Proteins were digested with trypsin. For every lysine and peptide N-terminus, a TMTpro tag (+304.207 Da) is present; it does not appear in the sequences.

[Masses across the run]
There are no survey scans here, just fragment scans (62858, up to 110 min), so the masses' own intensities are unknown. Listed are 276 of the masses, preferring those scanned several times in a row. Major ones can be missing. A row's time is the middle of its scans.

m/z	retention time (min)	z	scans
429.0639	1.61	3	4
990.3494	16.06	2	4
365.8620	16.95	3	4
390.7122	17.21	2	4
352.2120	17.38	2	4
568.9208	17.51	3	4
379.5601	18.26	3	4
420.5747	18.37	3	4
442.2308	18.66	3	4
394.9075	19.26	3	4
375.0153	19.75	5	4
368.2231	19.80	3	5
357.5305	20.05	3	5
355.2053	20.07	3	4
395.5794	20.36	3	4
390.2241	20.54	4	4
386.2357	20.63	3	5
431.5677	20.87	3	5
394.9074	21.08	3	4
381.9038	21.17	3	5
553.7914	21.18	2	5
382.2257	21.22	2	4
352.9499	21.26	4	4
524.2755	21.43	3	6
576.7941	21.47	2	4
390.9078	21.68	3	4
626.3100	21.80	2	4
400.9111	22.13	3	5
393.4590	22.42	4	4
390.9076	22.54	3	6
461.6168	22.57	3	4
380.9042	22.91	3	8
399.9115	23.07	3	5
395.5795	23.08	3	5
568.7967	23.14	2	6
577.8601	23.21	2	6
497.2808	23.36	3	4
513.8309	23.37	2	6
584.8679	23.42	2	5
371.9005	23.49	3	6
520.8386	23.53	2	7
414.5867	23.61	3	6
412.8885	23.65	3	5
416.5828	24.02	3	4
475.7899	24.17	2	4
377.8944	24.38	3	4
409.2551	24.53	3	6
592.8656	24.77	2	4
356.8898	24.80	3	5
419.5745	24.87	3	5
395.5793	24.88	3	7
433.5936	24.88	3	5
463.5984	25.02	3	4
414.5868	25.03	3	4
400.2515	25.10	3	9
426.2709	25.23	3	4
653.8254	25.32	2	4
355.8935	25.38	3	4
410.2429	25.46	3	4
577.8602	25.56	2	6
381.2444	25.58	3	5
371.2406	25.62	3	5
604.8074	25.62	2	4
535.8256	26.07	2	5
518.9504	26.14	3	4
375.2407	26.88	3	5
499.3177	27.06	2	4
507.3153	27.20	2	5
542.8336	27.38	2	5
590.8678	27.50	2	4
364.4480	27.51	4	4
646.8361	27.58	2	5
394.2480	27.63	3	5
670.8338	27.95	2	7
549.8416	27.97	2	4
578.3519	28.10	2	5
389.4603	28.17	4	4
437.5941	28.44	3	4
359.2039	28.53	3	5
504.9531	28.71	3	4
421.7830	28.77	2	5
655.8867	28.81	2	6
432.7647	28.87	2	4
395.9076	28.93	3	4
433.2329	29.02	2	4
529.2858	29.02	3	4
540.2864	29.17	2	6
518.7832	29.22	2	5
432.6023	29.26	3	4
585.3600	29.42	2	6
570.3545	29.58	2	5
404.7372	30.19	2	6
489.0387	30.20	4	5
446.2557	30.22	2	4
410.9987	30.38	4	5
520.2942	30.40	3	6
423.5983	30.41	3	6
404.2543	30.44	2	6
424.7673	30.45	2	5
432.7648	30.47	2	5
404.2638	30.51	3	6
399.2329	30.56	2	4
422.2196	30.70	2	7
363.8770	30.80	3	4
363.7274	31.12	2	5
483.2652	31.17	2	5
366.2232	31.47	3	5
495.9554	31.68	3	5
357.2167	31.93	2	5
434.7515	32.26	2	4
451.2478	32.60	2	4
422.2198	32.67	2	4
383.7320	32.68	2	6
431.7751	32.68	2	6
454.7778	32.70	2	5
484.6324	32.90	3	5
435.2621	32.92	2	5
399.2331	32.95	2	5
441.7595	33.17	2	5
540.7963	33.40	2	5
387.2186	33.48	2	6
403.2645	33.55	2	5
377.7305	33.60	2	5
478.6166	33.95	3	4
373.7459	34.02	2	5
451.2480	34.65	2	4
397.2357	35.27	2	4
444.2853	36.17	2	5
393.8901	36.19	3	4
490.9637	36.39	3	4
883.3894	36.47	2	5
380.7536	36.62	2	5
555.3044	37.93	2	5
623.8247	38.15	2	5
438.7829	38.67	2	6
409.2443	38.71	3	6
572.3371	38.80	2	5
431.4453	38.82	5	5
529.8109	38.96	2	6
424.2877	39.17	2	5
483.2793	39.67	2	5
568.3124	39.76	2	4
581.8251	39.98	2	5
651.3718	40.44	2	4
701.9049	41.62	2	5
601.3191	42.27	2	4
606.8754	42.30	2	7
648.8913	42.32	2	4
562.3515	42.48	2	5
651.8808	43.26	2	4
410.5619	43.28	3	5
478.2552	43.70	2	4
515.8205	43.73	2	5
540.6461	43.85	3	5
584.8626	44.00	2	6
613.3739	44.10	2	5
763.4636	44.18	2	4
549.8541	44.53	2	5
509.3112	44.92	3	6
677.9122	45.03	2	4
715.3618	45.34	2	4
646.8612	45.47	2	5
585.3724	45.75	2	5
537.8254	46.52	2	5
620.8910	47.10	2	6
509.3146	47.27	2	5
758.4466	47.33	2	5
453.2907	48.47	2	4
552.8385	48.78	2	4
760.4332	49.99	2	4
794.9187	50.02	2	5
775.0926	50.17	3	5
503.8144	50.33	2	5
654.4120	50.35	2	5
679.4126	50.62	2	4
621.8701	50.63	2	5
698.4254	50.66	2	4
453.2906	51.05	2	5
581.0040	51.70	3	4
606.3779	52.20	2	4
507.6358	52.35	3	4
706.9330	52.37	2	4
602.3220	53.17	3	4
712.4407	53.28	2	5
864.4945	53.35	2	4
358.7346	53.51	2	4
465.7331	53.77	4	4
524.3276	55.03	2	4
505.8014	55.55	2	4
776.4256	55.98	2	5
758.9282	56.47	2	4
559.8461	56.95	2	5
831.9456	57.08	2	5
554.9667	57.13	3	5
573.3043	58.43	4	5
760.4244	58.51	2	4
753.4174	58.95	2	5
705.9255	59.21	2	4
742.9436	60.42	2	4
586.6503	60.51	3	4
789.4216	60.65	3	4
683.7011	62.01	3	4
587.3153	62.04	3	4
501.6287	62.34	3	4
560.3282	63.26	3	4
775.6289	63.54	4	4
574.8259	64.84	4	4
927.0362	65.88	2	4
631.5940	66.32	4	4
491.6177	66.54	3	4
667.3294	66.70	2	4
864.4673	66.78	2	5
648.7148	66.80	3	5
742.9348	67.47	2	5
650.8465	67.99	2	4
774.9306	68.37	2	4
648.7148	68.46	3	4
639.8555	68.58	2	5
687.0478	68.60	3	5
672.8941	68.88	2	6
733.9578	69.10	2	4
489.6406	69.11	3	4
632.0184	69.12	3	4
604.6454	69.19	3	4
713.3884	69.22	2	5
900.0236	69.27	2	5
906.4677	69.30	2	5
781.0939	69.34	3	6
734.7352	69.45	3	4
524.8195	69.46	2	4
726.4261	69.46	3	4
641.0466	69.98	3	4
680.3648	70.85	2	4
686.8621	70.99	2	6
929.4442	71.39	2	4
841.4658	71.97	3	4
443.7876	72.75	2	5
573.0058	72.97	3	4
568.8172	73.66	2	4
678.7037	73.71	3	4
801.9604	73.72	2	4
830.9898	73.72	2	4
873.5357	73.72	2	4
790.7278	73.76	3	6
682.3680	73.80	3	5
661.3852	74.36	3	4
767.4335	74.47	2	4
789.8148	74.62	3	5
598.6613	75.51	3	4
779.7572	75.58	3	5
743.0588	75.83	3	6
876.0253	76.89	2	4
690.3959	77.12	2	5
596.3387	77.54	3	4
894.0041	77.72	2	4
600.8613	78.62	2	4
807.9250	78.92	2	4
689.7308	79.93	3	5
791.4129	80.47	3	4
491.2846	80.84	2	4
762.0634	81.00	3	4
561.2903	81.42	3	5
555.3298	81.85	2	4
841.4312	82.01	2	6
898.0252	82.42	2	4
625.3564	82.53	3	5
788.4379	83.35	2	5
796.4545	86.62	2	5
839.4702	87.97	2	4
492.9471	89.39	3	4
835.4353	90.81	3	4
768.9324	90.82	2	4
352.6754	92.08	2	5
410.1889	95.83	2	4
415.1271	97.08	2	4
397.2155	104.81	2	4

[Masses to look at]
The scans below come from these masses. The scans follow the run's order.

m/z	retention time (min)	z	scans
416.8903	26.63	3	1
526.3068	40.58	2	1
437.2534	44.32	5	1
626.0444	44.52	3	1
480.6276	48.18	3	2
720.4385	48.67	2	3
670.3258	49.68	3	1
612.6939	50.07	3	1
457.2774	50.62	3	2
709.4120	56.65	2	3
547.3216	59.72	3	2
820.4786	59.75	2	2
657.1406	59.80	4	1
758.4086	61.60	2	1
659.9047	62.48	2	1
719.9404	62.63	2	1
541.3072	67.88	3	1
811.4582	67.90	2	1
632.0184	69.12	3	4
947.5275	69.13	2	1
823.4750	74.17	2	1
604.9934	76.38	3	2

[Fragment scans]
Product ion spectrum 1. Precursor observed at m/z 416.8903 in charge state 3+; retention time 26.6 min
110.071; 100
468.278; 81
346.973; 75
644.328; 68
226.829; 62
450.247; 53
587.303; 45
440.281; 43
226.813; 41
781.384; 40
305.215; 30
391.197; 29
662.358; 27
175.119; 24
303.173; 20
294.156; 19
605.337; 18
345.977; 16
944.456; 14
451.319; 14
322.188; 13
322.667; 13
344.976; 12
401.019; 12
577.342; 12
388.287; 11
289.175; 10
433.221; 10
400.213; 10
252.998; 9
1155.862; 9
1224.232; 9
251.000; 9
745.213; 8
Proposed sequence: YHGHQFR
ID confidence: very strong
Interpreted peaks:
  175.119 y1
  322.188 y2
  450.247 y3
  587.303 y4
  294.156 y4^2+
  644.328 y5
  322.667 y5^2+
  781.384 y6
  391.197 y6^2+
  468.278 b1
  605.337 b2
  303.173 b2^2+
  662.358 b3
  400.213 b4^2+
  433.221 y3-NH3
  440.281 a1
  577.342 a2
  110.071 immonium H
  305.215 tag ion

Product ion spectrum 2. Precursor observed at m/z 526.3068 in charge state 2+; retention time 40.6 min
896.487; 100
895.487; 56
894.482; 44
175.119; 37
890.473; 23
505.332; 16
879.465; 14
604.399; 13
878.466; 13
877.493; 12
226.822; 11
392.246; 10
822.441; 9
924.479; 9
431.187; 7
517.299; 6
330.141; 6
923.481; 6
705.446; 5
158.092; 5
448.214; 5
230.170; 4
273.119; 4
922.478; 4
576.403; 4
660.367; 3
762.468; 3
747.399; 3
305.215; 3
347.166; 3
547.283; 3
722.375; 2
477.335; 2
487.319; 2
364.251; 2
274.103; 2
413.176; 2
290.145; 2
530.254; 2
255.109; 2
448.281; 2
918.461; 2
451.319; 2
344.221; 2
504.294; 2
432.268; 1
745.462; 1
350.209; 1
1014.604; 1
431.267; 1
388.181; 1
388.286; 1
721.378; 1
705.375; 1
Proposed sequence: SLVTGDR
ID confidence: very strong
Interpreted peaks:
  175.119 y1
  290.145 y2
  347.166 y3
  448.214 y4
  547.283 y5
  660.367 y6
  392.246 b1
  505.332 b2
  604.399 b3
  705.446 b4
  762.468 b5
  877.493 b6
  158.092 y1-NH3
  273.119 y2-NH3
  330.141 y3-NH3
  431.187 y4-NH3
  530.254 y5-NH3
  487.319 b2-H2O
  364.251 a1
  477.335 a2
  576.403 a3
  517.299 precursor-H2O^2+
  274.103 int(TGD)
  305.215 tag ion

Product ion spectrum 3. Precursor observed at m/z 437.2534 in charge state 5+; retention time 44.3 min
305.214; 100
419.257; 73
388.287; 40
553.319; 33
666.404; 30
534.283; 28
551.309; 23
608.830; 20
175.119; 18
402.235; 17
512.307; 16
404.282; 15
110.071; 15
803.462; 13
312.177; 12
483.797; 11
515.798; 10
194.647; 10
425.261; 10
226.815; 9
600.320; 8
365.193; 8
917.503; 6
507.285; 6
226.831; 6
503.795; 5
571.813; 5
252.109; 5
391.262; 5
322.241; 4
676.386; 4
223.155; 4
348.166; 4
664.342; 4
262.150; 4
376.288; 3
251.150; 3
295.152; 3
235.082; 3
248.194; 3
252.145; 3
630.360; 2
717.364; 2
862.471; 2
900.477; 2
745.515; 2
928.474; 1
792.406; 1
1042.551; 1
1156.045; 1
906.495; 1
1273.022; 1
Proposed sequence: NDKGELNHIQIHR
ID confidence: very strong
Interpreted peaks:
  175.119 y1
  312.177 y2
  425.261 y3
  553.319 y4
  666.404 y5
  803.462 y6
  402.235 y6^2+
  917.503 y7
  515.798 y8^2+
  608.830 y10^2+
  419.257 b1
  534.283 b2
  483.797 b3^2+
  512.307 b4^2+
  295.152 y2-NH3
  900.477 y7-NH3
  507.285 y8-NH3^2+
  600.320 y10-NH3^2+
  503.795 b4-NH3^2+
  391.262 a1
  223.155 int(HI-CO)
  251.150 int(HI)
  252.109 int(NH)
  365.193 int(LNH)
  110.071 immonium H
  305.214 tag ion

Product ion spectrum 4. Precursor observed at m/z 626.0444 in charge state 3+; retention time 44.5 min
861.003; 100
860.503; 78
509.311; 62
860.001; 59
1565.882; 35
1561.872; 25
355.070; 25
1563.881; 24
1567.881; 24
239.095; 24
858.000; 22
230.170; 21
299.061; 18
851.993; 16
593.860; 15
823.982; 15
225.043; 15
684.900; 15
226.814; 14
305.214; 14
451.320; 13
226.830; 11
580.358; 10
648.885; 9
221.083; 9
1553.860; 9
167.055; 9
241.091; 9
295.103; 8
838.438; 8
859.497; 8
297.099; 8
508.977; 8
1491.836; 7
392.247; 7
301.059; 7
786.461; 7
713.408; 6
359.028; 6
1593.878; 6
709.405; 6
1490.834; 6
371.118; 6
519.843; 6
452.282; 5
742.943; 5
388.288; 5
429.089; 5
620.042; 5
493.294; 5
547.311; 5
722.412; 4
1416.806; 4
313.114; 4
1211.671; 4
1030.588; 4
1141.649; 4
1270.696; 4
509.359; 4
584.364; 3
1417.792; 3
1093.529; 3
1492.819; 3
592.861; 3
Proposed sequence: STLKEEEK
ID confidence: strong
Interpreted peaks:
  451.320 y1
  580.358 y2
  709.405 y3
  742.943 y7^2+
  392.247 b1
  493.294 b2
  519.843 b4^2+
  584.364 b5^2+
  648.885 b6^2+
  713.408 b7^2+
  620.042 precursor-H2O^3+
  305.214 tag ion

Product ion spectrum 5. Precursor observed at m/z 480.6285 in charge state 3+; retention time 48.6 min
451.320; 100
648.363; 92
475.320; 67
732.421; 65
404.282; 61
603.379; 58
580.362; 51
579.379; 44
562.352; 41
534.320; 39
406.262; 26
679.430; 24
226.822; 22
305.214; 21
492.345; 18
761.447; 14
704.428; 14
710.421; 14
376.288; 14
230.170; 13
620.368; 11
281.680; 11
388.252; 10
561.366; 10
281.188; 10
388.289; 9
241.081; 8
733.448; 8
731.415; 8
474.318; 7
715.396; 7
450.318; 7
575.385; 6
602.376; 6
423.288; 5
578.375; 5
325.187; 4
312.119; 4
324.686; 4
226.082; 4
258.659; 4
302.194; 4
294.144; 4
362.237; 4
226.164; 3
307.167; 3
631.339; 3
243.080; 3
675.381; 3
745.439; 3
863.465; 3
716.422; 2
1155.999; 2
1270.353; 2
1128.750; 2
Proposed sequence: TQNIVEK
ID confidence: very strong
Interpreted peaks:
  451.320 y1
  226.164 y1^2+
  580.362 y2
  679.430 y3
  406.262 b1
  534.320 b2
  648.363 b3
  761.447 b4
  562.352 y2-H2O
  281.680 y2-H2O^2+
  388.252 y4-NH3^2+
  631.339 b3-NH3
  620.368 a3
  733.448 a4
  305.214 tag ion
Looks chimeric with: VAQEMQK [z=3] - b2 475.320, y2 579.379, b3 603.379, y3 710.421, b4 732.421, b5 863.465

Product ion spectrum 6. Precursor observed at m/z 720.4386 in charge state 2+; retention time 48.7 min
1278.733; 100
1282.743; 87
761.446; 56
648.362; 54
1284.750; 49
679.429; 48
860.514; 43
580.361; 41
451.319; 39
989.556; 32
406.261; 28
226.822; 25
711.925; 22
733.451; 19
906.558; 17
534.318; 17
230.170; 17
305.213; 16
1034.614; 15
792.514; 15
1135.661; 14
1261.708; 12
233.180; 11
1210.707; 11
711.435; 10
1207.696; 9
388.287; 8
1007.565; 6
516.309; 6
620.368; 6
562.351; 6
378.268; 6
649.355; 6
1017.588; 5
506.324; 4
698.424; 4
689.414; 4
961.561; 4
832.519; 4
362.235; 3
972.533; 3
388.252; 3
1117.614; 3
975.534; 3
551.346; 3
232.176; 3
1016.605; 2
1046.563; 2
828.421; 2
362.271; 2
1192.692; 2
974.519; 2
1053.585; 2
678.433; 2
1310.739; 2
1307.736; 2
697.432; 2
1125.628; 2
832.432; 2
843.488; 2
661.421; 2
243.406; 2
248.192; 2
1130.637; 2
The same neutral mass as scan 5, at another charge and at about the same time. The peaks in common include that scan's b1, b2, b3, b4, y1, y2 and y3.
Proposed sequence: TQNIVEK
ID confidence: very strong
Interpreted peaks:
  451.319 y1
  580.361 y2
  679.429 y3
  792.514 y4
  906.558 y5
  1034.614 y6
  406.261 b1
  534.318 b2
  648.362 b3
  761.446 b4
  860.514 b5
  989.556 b6
  562.351 y2-H2O
  661.421 y3-H2O
  1016.605 y6-H2O
  1017.588 y6-NH3
  516.309 b2-H2O
  843.488 b5-NH3
  972.533 b6-NH3
  378.268 a1
  506.324 a2
  620.368 a3
  733.451 a4
  832.519 a5
  961.561 a6
  711.435 precursor-H2O^2+
  711.925 precursor-NH3^2+
  305.213 tag ion

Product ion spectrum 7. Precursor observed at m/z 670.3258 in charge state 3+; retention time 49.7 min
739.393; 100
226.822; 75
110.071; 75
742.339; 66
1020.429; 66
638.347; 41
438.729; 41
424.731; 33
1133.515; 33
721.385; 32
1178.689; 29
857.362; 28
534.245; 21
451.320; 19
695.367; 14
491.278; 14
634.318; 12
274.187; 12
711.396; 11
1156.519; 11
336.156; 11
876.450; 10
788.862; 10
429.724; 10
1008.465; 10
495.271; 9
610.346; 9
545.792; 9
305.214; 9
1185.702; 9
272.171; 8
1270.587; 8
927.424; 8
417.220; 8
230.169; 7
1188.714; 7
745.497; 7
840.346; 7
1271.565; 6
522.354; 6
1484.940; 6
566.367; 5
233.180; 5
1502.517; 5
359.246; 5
Proposed sequence: EGFTHIYDAHNNMR
ID confidence: very strong
Interpreted peaks:
  534.245 y4
  336.156 y5^2+
  742.339 y6
  857.362 y7
  1020.429 y8
  1133.515 y9
  491.278 b2
  638.347 b3
  739.393 b4
  876.450 b5
  438.729 b5^2+
  495.271 b6^2+
  634.318 b8^2+
  840.346 y7-NH3
  721.385 b4-H2O
  429.724 b5-H2O^2+
  610.346 a3
  711.396 a4
  110.071 immonium H
  305.214 tag ion

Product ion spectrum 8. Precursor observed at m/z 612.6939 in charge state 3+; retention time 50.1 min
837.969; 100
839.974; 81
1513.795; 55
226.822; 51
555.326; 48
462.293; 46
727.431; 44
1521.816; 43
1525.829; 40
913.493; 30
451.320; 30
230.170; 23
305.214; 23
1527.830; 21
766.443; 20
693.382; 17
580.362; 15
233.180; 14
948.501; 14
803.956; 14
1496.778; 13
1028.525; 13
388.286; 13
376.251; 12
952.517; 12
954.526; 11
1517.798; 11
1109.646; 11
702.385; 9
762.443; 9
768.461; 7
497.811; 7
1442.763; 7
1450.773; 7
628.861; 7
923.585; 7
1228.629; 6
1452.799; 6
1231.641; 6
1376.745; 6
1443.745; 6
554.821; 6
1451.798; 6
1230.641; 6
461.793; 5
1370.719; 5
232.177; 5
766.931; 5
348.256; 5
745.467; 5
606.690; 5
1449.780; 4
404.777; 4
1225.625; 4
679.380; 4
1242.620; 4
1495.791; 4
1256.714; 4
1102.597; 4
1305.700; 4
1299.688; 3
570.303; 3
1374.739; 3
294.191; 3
Proposed sequence: AKDADFEK
ID confidence: very strong
Interpreted peaks:
  451.320 y1
  580.362 y2
  727.431 y3
  913.493 y5
  1028.525 y6
  376.251 b1
  404.777 b2^2+
  923.585 b3
  462.293 b3^2+
  497.811 b4^2+
  1109.646 b5
  555.326 b5^2+
  1256.714 b6
  628.861 b6^2+
  693.382 b7^2+
  348.256 a1
  606.690 precursor-H2O^3+
  305.214 tag ion

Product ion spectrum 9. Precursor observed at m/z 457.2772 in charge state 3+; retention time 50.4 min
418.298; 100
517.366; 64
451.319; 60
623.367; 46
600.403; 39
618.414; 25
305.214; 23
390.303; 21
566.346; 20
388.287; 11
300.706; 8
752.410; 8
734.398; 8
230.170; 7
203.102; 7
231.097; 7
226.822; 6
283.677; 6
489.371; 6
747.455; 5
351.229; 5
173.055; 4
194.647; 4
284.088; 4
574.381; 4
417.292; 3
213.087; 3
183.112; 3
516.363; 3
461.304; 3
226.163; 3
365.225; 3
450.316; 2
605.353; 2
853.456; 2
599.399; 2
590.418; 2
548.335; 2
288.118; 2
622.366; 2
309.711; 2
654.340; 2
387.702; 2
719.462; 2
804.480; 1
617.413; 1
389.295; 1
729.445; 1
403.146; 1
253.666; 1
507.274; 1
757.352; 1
Proposed sequence: IVTEGDK
ID confidence: very strong
Interpreted peaks:
  451.319 y1
  226.163 y1^2+
  566.346 y2
  283.677 y2^2+
  623.367 y3
  752.410 y4
  853.456 y5
  418.298 b1
  517.366 b2
  618.414 b3
  747.455 b4
  804.480 b5
  548.335 y2-H2O
  605.353 y3-H2O
  734.398 y4-H2O
  600.403 b3-H2O
  729.445 b4-H2O
  390.303 a1
  489.371 a2
  590.418 a3
  719.462 a4
  173.055 int(GD)
  203.102 int(TE-CO)
  213.087 int(TE-H2O)
  231.097 int(TE)
  288.118 int(TEG)
  403.146 int(TEGD)
  305.214 tag ion

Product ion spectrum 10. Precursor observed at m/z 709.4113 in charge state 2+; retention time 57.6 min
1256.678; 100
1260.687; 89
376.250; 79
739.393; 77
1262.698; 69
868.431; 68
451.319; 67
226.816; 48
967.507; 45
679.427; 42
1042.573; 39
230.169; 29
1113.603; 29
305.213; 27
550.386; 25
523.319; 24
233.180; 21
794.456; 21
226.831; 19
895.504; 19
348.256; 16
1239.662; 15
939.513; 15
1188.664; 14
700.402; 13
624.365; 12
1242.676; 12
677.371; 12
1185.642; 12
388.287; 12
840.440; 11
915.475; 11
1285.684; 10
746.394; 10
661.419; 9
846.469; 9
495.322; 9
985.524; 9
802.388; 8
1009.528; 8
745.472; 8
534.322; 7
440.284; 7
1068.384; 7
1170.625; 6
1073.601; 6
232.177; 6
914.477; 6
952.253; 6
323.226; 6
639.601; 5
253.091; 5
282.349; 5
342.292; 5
Proposed sequence: AFTDEVK
ID confidence: very strong
Interpreted peaks:
  451.319 y1
  550.386 y2
  679.427 y3
  794.456 y4
  895.504 y5
  1042.573 y6
  376.250 b1
  523.319 b2
  624.365 b3
  739.393 b4
  868.431 b5
  967.507 b6
  661.419 y3-H2O
  348.256 a1
  495.322 a2
  840.440 a5
  939.513 a6
  700.402 precursor-H2O^2+
  305.213 tag ion

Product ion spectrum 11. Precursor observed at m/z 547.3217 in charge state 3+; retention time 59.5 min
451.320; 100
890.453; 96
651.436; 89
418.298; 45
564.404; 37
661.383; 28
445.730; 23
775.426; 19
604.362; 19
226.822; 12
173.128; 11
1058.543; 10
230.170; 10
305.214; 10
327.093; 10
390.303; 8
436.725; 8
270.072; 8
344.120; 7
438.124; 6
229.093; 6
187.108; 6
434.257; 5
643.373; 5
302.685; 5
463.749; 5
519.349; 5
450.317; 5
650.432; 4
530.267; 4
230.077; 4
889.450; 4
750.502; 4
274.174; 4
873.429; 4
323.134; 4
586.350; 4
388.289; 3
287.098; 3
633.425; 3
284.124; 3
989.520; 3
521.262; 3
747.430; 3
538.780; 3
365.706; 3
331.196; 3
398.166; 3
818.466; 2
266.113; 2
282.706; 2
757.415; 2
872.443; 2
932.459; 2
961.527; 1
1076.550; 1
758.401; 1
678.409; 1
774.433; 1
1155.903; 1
Proposed sequence: LEGGNDVSLK
ID confidence: very strong
Interpreted peaks:
  451.320 y1
  564.404 y2
  282.706 y2^2+
  651.436 y3
  750.502 y4
  418.298 b1
  604.362 b3
  661.383 b4
  775.426 b5
  890.453 b6
  989.520 b7
  1076.550 b8
  633.425 y3-H2O
  586.350 b3-H2O
  643.373 b4-H2O
  757.415 b5-H2O
  758.401 b5-NH3
  872.443 b6-H2O
  873.429 b6-NH3
  1058.543 b8-H2O
  390.303 a1
  519.349 a2
  747.430 a5
  961.527 a7
  187.108 int(VS)
  229.093 int(GGN)
  230.077 int(ND)
  287.098 int(GND)
  344.120 int(GGND)
  305.214 tag ion

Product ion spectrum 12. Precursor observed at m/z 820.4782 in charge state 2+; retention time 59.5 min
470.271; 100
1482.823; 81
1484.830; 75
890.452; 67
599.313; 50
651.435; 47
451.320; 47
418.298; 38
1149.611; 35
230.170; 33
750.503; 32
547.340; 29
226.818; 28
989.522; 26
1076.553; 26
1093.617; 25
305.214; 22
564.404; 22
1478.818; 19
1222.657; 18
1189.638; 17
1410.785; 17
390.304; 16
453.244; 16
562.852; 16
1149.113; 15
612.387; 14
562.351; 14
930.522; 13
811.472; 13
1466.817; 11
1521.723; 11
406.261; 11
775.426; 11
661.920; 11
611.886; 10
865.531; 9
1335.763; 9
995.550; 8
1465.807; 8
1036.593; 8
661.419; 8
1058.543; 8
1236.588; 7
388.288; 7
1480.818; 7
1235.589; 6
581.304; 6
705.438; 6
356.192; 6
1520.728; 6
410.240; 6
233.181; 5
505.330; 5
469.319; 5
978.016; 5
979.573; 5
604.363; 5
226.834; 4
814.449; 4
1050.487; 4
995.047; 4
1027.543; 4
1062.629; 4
The same neutral mass as scan 11, in a different charge state and at about the same time. Recurring here: scan 11's b5, b6, b7, b8, y1, y2, y3 and y4.
Proposed sequence: LEGGNDVSLK
ID confidence: very strong
Interpreted peaks:
  451.320 y1
  564.404 y2
  651.435 y3
  750.503 y4
  865.531 y5
  979.573 y6
  1036.593 y7
  1093.617 y8
  1222.657 y9
  418.298 b1
  547.340 b2
  604.363 b3
  775.426 b5
  890.452 b6
  989.522 b7
  1076.553 b8
  1189.638 b9
  1058.543 b8-H2O
  390.304 a1
  811.472 precursor-H2O^2+
  305.214 tag ion
Looks chimeric with: TVKGEVVSSTFDEPPTR [z=3] - y4 470.271, b2 505.330, y5 599.313, y11 1235.589, y14 1520.728

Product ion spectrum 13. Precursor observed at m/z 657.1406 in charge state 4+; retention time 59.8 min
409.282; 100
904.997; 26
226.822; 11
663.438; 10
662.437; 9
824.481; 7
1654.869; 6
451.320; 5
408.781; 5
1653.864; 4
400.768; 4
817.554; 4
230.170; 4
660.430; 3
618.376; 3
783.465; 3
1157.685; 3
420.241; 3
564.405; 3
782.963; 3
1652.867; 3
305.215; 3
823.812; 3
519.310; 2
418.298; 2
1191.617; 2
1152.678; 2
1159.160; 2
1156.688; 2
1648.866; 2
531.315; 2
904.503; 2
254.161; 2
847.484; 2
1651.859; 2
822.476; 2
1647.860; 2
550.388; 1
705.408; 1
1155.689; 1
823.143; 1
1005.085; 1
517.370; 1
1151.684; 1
Proposed sequence: DVVSAQKLDEDPRLK
ID confidence: very strong
Interpreted peaks:
  451.320 y1
  564.405 y2
  817.554 y4
  409.282 y4^2+
  531.315 y6^2+
  420.241 b1
  519.310 b2
  618.376 b3
  705.408 b4
  904.503 b6
  782.963 b9^2+
  847.484 b10^2+
  904.997 b11^2+
  400.768 y4-NH3^2+
  254.161 int(PR)
  305.215 tag ion
  783.465 b9^2+ 13C

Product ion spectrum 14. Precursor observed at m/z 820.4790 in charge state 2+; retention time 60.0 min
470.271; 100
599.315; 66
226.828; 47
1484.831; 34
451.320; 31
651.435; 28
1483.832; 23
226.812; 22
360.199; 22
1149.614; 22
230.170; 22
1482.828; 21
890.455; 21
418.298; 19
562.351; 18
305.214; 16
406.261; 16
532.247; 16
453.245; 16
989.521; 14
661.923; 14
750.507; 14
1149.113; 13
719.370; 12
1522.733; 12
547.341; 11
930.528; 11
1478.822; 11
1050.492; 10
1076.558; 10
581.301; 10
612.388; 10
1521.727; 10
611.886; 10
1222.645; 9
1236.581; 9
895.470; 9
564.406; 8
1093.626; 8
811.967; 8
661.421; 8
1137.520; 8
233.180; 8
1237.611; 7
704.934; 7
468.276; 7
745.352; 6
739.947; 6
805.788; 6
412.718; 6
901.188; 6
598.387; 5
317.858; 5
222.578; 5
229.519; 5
Same neutral mass as scan 11, at another charge and at about the same time. Recurring here: that scan's b1, b6, b7, b8, y1, y2, y3 and y4.
Proposed sequence: LEGGNDVSLK
ID confidence: very strong
Interpreted peaks:
  451.320 y1
  564.406 y2
  651.435 y3
  750.507 y4
  1093.626 y8
  418.298 b1
  547.341 b2
  890.455 b6
  989.521 b7
  1076.558 b8
  811.967 precursor-NH3^2+
  305.214 tag ion

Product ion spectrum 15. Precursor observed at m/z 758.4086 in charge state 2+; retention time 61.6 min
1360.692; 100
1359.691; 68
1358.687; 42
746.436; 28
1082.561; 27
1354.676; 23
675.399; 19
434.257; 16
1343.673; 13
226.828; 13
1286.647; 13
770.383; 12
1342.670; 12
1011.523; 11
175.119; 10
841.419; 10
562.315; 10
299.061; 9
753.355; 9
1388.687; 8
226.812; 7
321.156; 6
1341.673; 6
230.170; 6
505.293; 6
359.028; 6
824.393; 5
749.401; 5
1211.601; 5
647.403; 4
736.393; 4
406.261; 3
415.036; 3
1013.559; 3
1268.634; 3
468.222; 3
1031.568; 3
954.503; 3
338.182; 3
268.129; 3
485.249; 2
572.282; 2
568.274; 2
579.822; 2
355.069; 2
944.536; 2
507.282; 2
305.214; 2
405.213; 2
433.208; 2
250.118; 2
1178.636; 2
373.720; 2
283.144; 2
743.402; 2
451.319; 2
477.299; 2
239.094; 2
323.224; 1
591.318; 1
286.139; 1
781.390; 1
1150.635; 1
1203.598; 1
Proposed sequence: EAGIAPTSFYR
ID confidence: very strong
Interpreted peaks:
  175.119 y1
  338.182 y2
  485.249 y3
  572.282 y4
  770.383 y6
  841.419 y7
  954.503 y8
  1011.523 y9
  1082.561 y10
  434.257 b1
  505.293 b2
  562.315 b3
  675.399 b4
  746.436 b5
  944.536 b7
  1031.568 b8
  1178.636 b9
  321.156 y2-NH3
  468.222 y3-NH3
  753.355 y6-NH3
  824.393 y7-NH3
  1013.559 b8-H2O
  406.261 a1
  477.299 a2
  647.403 a4
  1150.635 a9
  749.401 precursor-H2O^2+
  268.129 int(PTS-H2O)
  286.139 int(PTS)
  433.208 int(PTSF)
  305.214 tag ion

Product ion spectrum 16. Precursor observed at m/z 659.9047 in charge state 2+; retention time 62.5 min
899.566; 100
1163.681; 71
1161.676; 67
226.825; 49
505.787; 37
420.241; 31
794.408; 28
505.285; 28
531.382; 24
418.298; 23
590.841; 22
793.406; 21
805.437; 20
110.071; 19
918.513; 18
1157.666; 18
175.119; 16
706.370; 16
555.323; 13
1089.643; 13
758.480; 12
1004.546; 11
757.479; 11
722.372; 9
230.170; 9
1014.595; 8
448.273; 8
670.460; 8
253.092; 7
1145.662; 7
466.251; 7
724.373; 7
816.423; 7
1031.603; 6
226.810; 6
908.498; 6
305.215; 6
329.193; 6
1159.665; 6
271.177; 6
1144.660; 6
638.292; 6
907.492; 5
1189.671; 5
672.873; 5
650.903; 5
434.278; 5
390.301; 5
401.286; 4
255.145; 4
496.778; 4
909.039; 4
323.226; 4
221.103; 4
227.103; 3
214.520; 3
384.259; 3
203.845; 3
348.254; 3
Proposed sequence: N(deam)TQGVILIR
ID confidence: very strong
Interpreted peaks:
  175.119 y1
  401.286 y3
  670.460 y6
  899.566 y8
  420.241 b1
  706.370 b4
  805.437 b5
  918.513 b6
  1031.603 b7
  271.177 y2-NH3
  384.259 y3-NH3
  650.903 precursor-H2O^2+
  305.215 tag ion

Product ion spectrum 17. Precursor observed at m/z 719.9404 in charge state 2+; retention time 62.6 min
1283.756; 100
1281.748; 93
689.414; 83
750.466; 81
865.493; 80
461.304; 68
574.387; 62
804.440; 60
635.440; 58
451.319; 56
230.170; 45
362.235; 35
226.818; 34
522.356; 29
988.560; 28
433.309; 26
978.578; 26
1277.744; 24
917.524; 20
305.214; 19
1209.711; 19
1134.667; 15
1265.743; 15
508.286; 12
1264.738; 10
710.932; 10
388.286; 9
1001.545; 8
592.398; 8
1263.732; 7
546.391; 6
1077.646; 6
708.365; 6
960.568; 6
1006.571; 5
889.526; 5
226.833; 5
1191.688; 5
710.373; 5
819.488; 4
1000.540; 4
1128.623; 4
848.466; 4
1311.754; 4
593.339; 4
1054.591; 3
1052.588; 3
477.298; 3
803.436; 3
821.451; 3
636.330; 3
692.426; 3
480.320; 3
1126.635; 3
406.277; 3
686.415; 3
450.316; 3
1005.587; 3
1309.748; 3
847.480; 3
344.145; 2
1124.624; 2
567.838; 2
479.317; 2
Proposed sequence: GVLN(deam)DLAK
ID confidence: very strong
Interpreted peaks:
  451.319 y1
  522.356 y2
  635.440 y3
  750.466 y4
  865.493 y5
  978.578 y6
  1077.646 y7
  362.235 b1
  461.304 b2
  574.387 b3
  689.414 b4
  804.440 b5
  917.524 b6
  988.560 b7
  847.480 y5-H2O
  848.466 y5-NH3
  960.568 y6-H2O
  433.309 a2
  546.391 a3
  889.526 a6
  710.932 precursor-H2O^2+
  344.145 int(LN(deam)D)
  305.214 tag ion

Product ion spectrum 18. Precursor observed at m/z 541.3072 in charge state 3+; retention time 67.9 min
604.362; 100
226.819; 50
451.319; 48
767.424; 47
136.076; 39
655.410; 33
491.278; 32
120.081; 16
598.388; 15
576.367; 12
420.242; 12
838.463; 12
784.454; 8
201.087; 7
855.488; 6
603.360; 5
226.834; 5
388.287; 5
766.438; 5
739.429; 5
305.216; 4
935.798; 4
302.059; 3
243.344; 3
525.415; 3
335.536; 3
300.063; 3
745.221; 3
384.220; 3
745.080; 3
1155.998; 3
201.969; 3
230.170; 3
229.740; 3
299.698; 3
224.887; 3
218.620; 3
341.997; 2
Proposed sequence: DALYAEGFK
ID confidence: very strong
Interpreted peaks:
  451.319 y1
  598.388 y2
  299.698 y2^2+
  655.410 y3
  784.454 y4
  855.488 y5
  420.242 b1
  491.278 b2
  604.362 b3
  767.424 b4
  838.463 b5
  766.438 y4-H2O
  384.220 y4-NH3^2+
  576.367 a3
  739.429 a4
  201.087 int(AE)
  120.081 immonium F
  136.076 immonium Y
  305.216 tag ion

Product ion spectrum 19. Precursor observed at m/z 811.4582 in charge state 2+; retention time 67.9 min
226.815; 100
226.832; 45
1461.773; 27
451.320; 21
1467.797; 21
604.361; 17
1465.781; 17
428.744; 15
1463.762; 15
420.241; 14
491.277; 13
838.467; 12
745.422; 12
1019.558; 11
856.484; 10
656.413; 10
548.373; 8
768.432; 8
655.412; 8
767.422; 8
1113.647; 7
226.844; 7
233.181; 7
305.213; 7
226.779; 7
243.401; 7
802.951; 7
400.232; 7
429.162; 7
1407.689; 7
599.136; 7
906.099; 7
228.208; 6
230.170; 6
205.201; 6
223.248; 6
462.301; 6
Same neutral mass as scan 18, at another charge and at about the same time. Shared peaks include that scan's b1, b2, b3, b4, b5, y1 and y3.
Proposed sequence: DALYAEGFK
ID confidence: very strong
Interpreted peaks:
  451.320 y1
  655.412 y3
  420.241 b1
  491.277 b2
  604.361 b3
  767.422 b4
  838.467 b5
  802.951 precursor-NH3^2+
  305.213 tag ion

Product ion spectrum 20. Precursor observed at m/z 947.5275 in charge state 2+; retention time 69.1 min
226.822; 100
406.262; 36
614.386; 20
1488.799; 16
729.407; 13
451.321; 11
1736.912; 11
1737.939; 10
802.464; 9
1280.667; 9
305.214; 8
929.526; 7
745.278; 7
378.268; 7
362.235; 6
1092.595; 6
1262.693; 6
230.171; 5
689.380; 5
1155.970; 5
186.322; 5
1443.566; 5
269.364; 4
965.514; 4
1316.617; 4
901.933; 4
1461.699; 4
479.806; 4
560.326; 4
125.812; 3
Proposed sequence: TPEGIYSIDYK
ID confidence: weak
Not ruled out: TPEGLYSIDYK, weak
Leucine and isoleucine cannot be told apart here.
Interpreted peaks for the first candidate:
  451.321 y1
  614.386 y2
  729.407 y3
  929.526 y5
  1092.595 y6
  1262.693 y8
  1488.799 y10
  406.262 b1
  689.380 b4
  802.464 b5
  965.514 b6
  1280.667 b9
  378.268 a1
  305.214 tag ion

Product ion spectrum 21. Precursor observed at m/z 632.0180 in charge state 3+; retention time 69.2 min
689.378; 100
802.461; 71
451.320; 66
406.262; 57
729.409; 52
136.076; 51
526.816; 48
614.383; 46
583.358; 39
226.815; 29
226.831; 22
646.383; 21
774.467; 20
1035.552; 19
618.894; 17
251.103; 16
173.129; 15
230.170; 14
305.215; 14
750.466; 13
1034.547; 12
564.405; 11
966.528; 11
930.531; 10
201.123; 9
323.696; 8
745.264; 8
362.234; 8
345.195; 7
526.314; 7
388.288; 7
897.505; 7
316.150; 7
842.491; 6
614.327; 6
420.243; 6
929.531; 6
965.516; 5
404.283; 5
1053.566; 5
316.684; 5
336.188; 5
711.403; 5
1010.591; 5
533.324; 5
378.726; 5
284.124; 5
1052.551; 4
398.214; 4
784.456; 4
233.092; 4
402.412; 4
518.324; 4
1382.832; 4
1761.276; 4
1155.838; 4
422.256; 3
Proposed sequence: TPEGIYSIDYK
ID confidence: weak
Not ruled out: TPEGLYSIDYK, weak
Leucine and isoleucine cannot be told apart here.
Interpreted peaks for the first candidate:
  451.320 y1
  614.383 y2
  729.409 y3
  842.491 y4
  929.531 y5
  406.262 b1
  689.378 b4
  802.461 b5
  965.516 b6
  1052.551 b7
  711.403 y3-H2O
  784.456 b5-H2O
  1034.547 b7-H2O
  774.467 a5
  173.129 int(SI-CO)
  201.123 int(SI)
  233.092 int(YS-H2O)
  251.103 int(YS)
  284.124 int(PEG)
  316.150 int(SID)
  136.076 immonium Y
  305.215 tag ion

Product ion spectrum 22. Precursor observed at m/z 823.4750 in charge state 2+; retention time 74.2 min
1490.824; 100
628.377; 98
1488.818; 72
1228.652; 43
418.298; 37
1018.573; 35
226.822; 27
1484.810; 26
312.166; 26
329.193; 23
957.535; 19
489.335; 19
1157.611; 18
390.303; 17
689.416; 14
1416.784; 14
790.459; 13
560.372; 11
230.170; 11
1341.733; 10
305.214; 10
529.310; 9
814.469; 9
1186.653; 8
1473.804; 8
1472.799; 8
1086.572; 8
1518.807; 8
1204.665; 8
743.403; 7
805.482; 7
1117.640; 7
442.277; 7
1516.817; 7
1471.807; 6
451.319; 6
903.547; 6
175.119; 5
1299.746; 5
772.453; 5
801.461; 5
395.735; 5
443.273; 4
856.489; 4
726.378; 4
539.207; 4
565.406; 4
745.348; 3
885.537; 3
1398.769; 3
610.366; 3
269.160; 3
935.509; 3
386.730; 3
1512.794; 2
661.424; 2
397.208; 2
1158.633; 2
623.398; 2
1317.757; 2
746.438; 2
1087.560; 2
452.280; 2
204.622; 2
Proposed sequence: LAAETIDVSLPGR
ID confidence: very strong
Interpreted peaks:
  175.119 y1
  329.193 y3
  442.277 y4
  529.310 y5
  628.377 y6
  743.403 y7
  856.489 y8
  957.535 y9
  1086.572 y10
  1157.611 y11
  1228.652 y12
  418.298 b1
  489.335 b2
  560.372 b3
  689.416 b4
  790.459 b5
  903.547 b6
  1018.573 b7
  1117.640 b8
  1204.665 b9
  1317.757 b10
  312.166 y3-NH3
  610.366 y6-H2O
  726.378 y7-NH3
  772.453 b5-H2O
  885.537 b6-H2O
  1186.653 b9-H2O
  1299.746 b10-H2O
  390.303 a1
  661.424 a4
  814.469 precursor-H2O^2+
  305.214 tag ion

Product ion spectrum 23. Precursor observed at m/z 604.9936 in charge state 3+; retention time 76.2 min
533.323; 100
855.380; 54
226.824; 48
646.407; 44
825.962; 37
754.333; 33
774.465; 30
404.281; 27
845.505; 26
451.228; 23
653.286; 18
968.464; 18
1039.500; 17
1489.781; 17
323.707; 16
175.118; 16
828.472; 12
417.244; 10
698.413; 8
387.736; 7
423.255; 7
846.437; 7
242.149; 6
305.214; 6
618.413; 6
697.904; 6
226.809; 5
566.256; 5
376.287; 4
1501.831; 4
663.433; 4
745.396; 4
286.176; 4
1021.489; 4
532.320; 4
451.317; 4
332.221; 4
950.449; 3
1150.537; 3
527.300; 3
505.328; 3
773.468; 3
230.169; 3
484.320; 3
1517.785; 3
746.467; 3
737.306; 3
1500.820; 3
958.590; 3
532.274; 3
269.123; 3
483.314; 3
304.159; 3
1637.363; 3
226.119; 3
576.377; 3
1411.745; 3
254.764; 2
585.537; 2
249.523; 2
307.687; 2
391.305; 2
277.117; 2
Proposed sequence: VELQALTTSDFER
ID confidence: very strong
Interpreted peaks:
  175.118 y1
  304.159 y2
  451.228 y3
  226.119 y3^2+
  566.256 y4
  653.286 y5
  754.333 y6
  855.380 y7
  968.464 y8
  1039.500 y9
  404.281 b1
  533.323 b2
  646.407 b3
  774.465 b4
  845.505 b5
  958.590 b6
  737.306 y6-NH3
  950.449 y8-H2O
  1021.489 y9-H2O
  1150.537 y10-NH3
  828.472 b5-NH3
  376.287 a1
  505.328 a2
  618.413 a3
  746.467 a4
  242.149 int(LQ)
  277.117 int(FE)
  286.176 int(ALT)
  305.214 tag ion

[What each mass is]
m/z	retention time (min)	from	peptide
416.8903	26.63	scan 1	YHGHQFR
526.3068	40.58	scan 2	SLVTGDR
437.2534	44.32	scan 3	NDKGELNHIQIHR
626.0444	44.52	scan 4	STLKEEEK
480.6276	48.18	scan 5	TQNIVEK
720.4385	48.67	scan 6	TQNIVEK
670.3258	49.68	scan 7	EGFTHIYDAHNNMR
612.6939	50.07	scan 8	AKDADFEK
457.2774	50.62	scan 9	IVTEGDK
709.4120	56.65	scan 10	AFTDEVK
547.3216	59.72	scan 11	LEGGNDVSLK
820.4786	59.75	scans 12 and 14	LEGGNDVSLK
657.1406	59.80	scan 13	DVVSAQKLDEDPRLK
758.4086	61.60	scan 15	EAGIAPTSFYR
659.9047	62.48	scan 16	N(deam)TQGVILIR
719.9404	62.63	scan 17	GVLN(deam)DLAK
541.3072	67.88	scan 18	DALYAEGFK
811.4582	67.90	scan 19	DALYAEGFK
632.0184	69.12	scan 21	TPEGIYSIDYK (I or L uncertain)
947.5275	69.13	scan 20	TPEGIYSIDYK (I or L uncertain)
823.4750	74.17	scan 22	LAAETIDVSLPGR
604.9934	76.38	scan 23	VELQALTTSDFER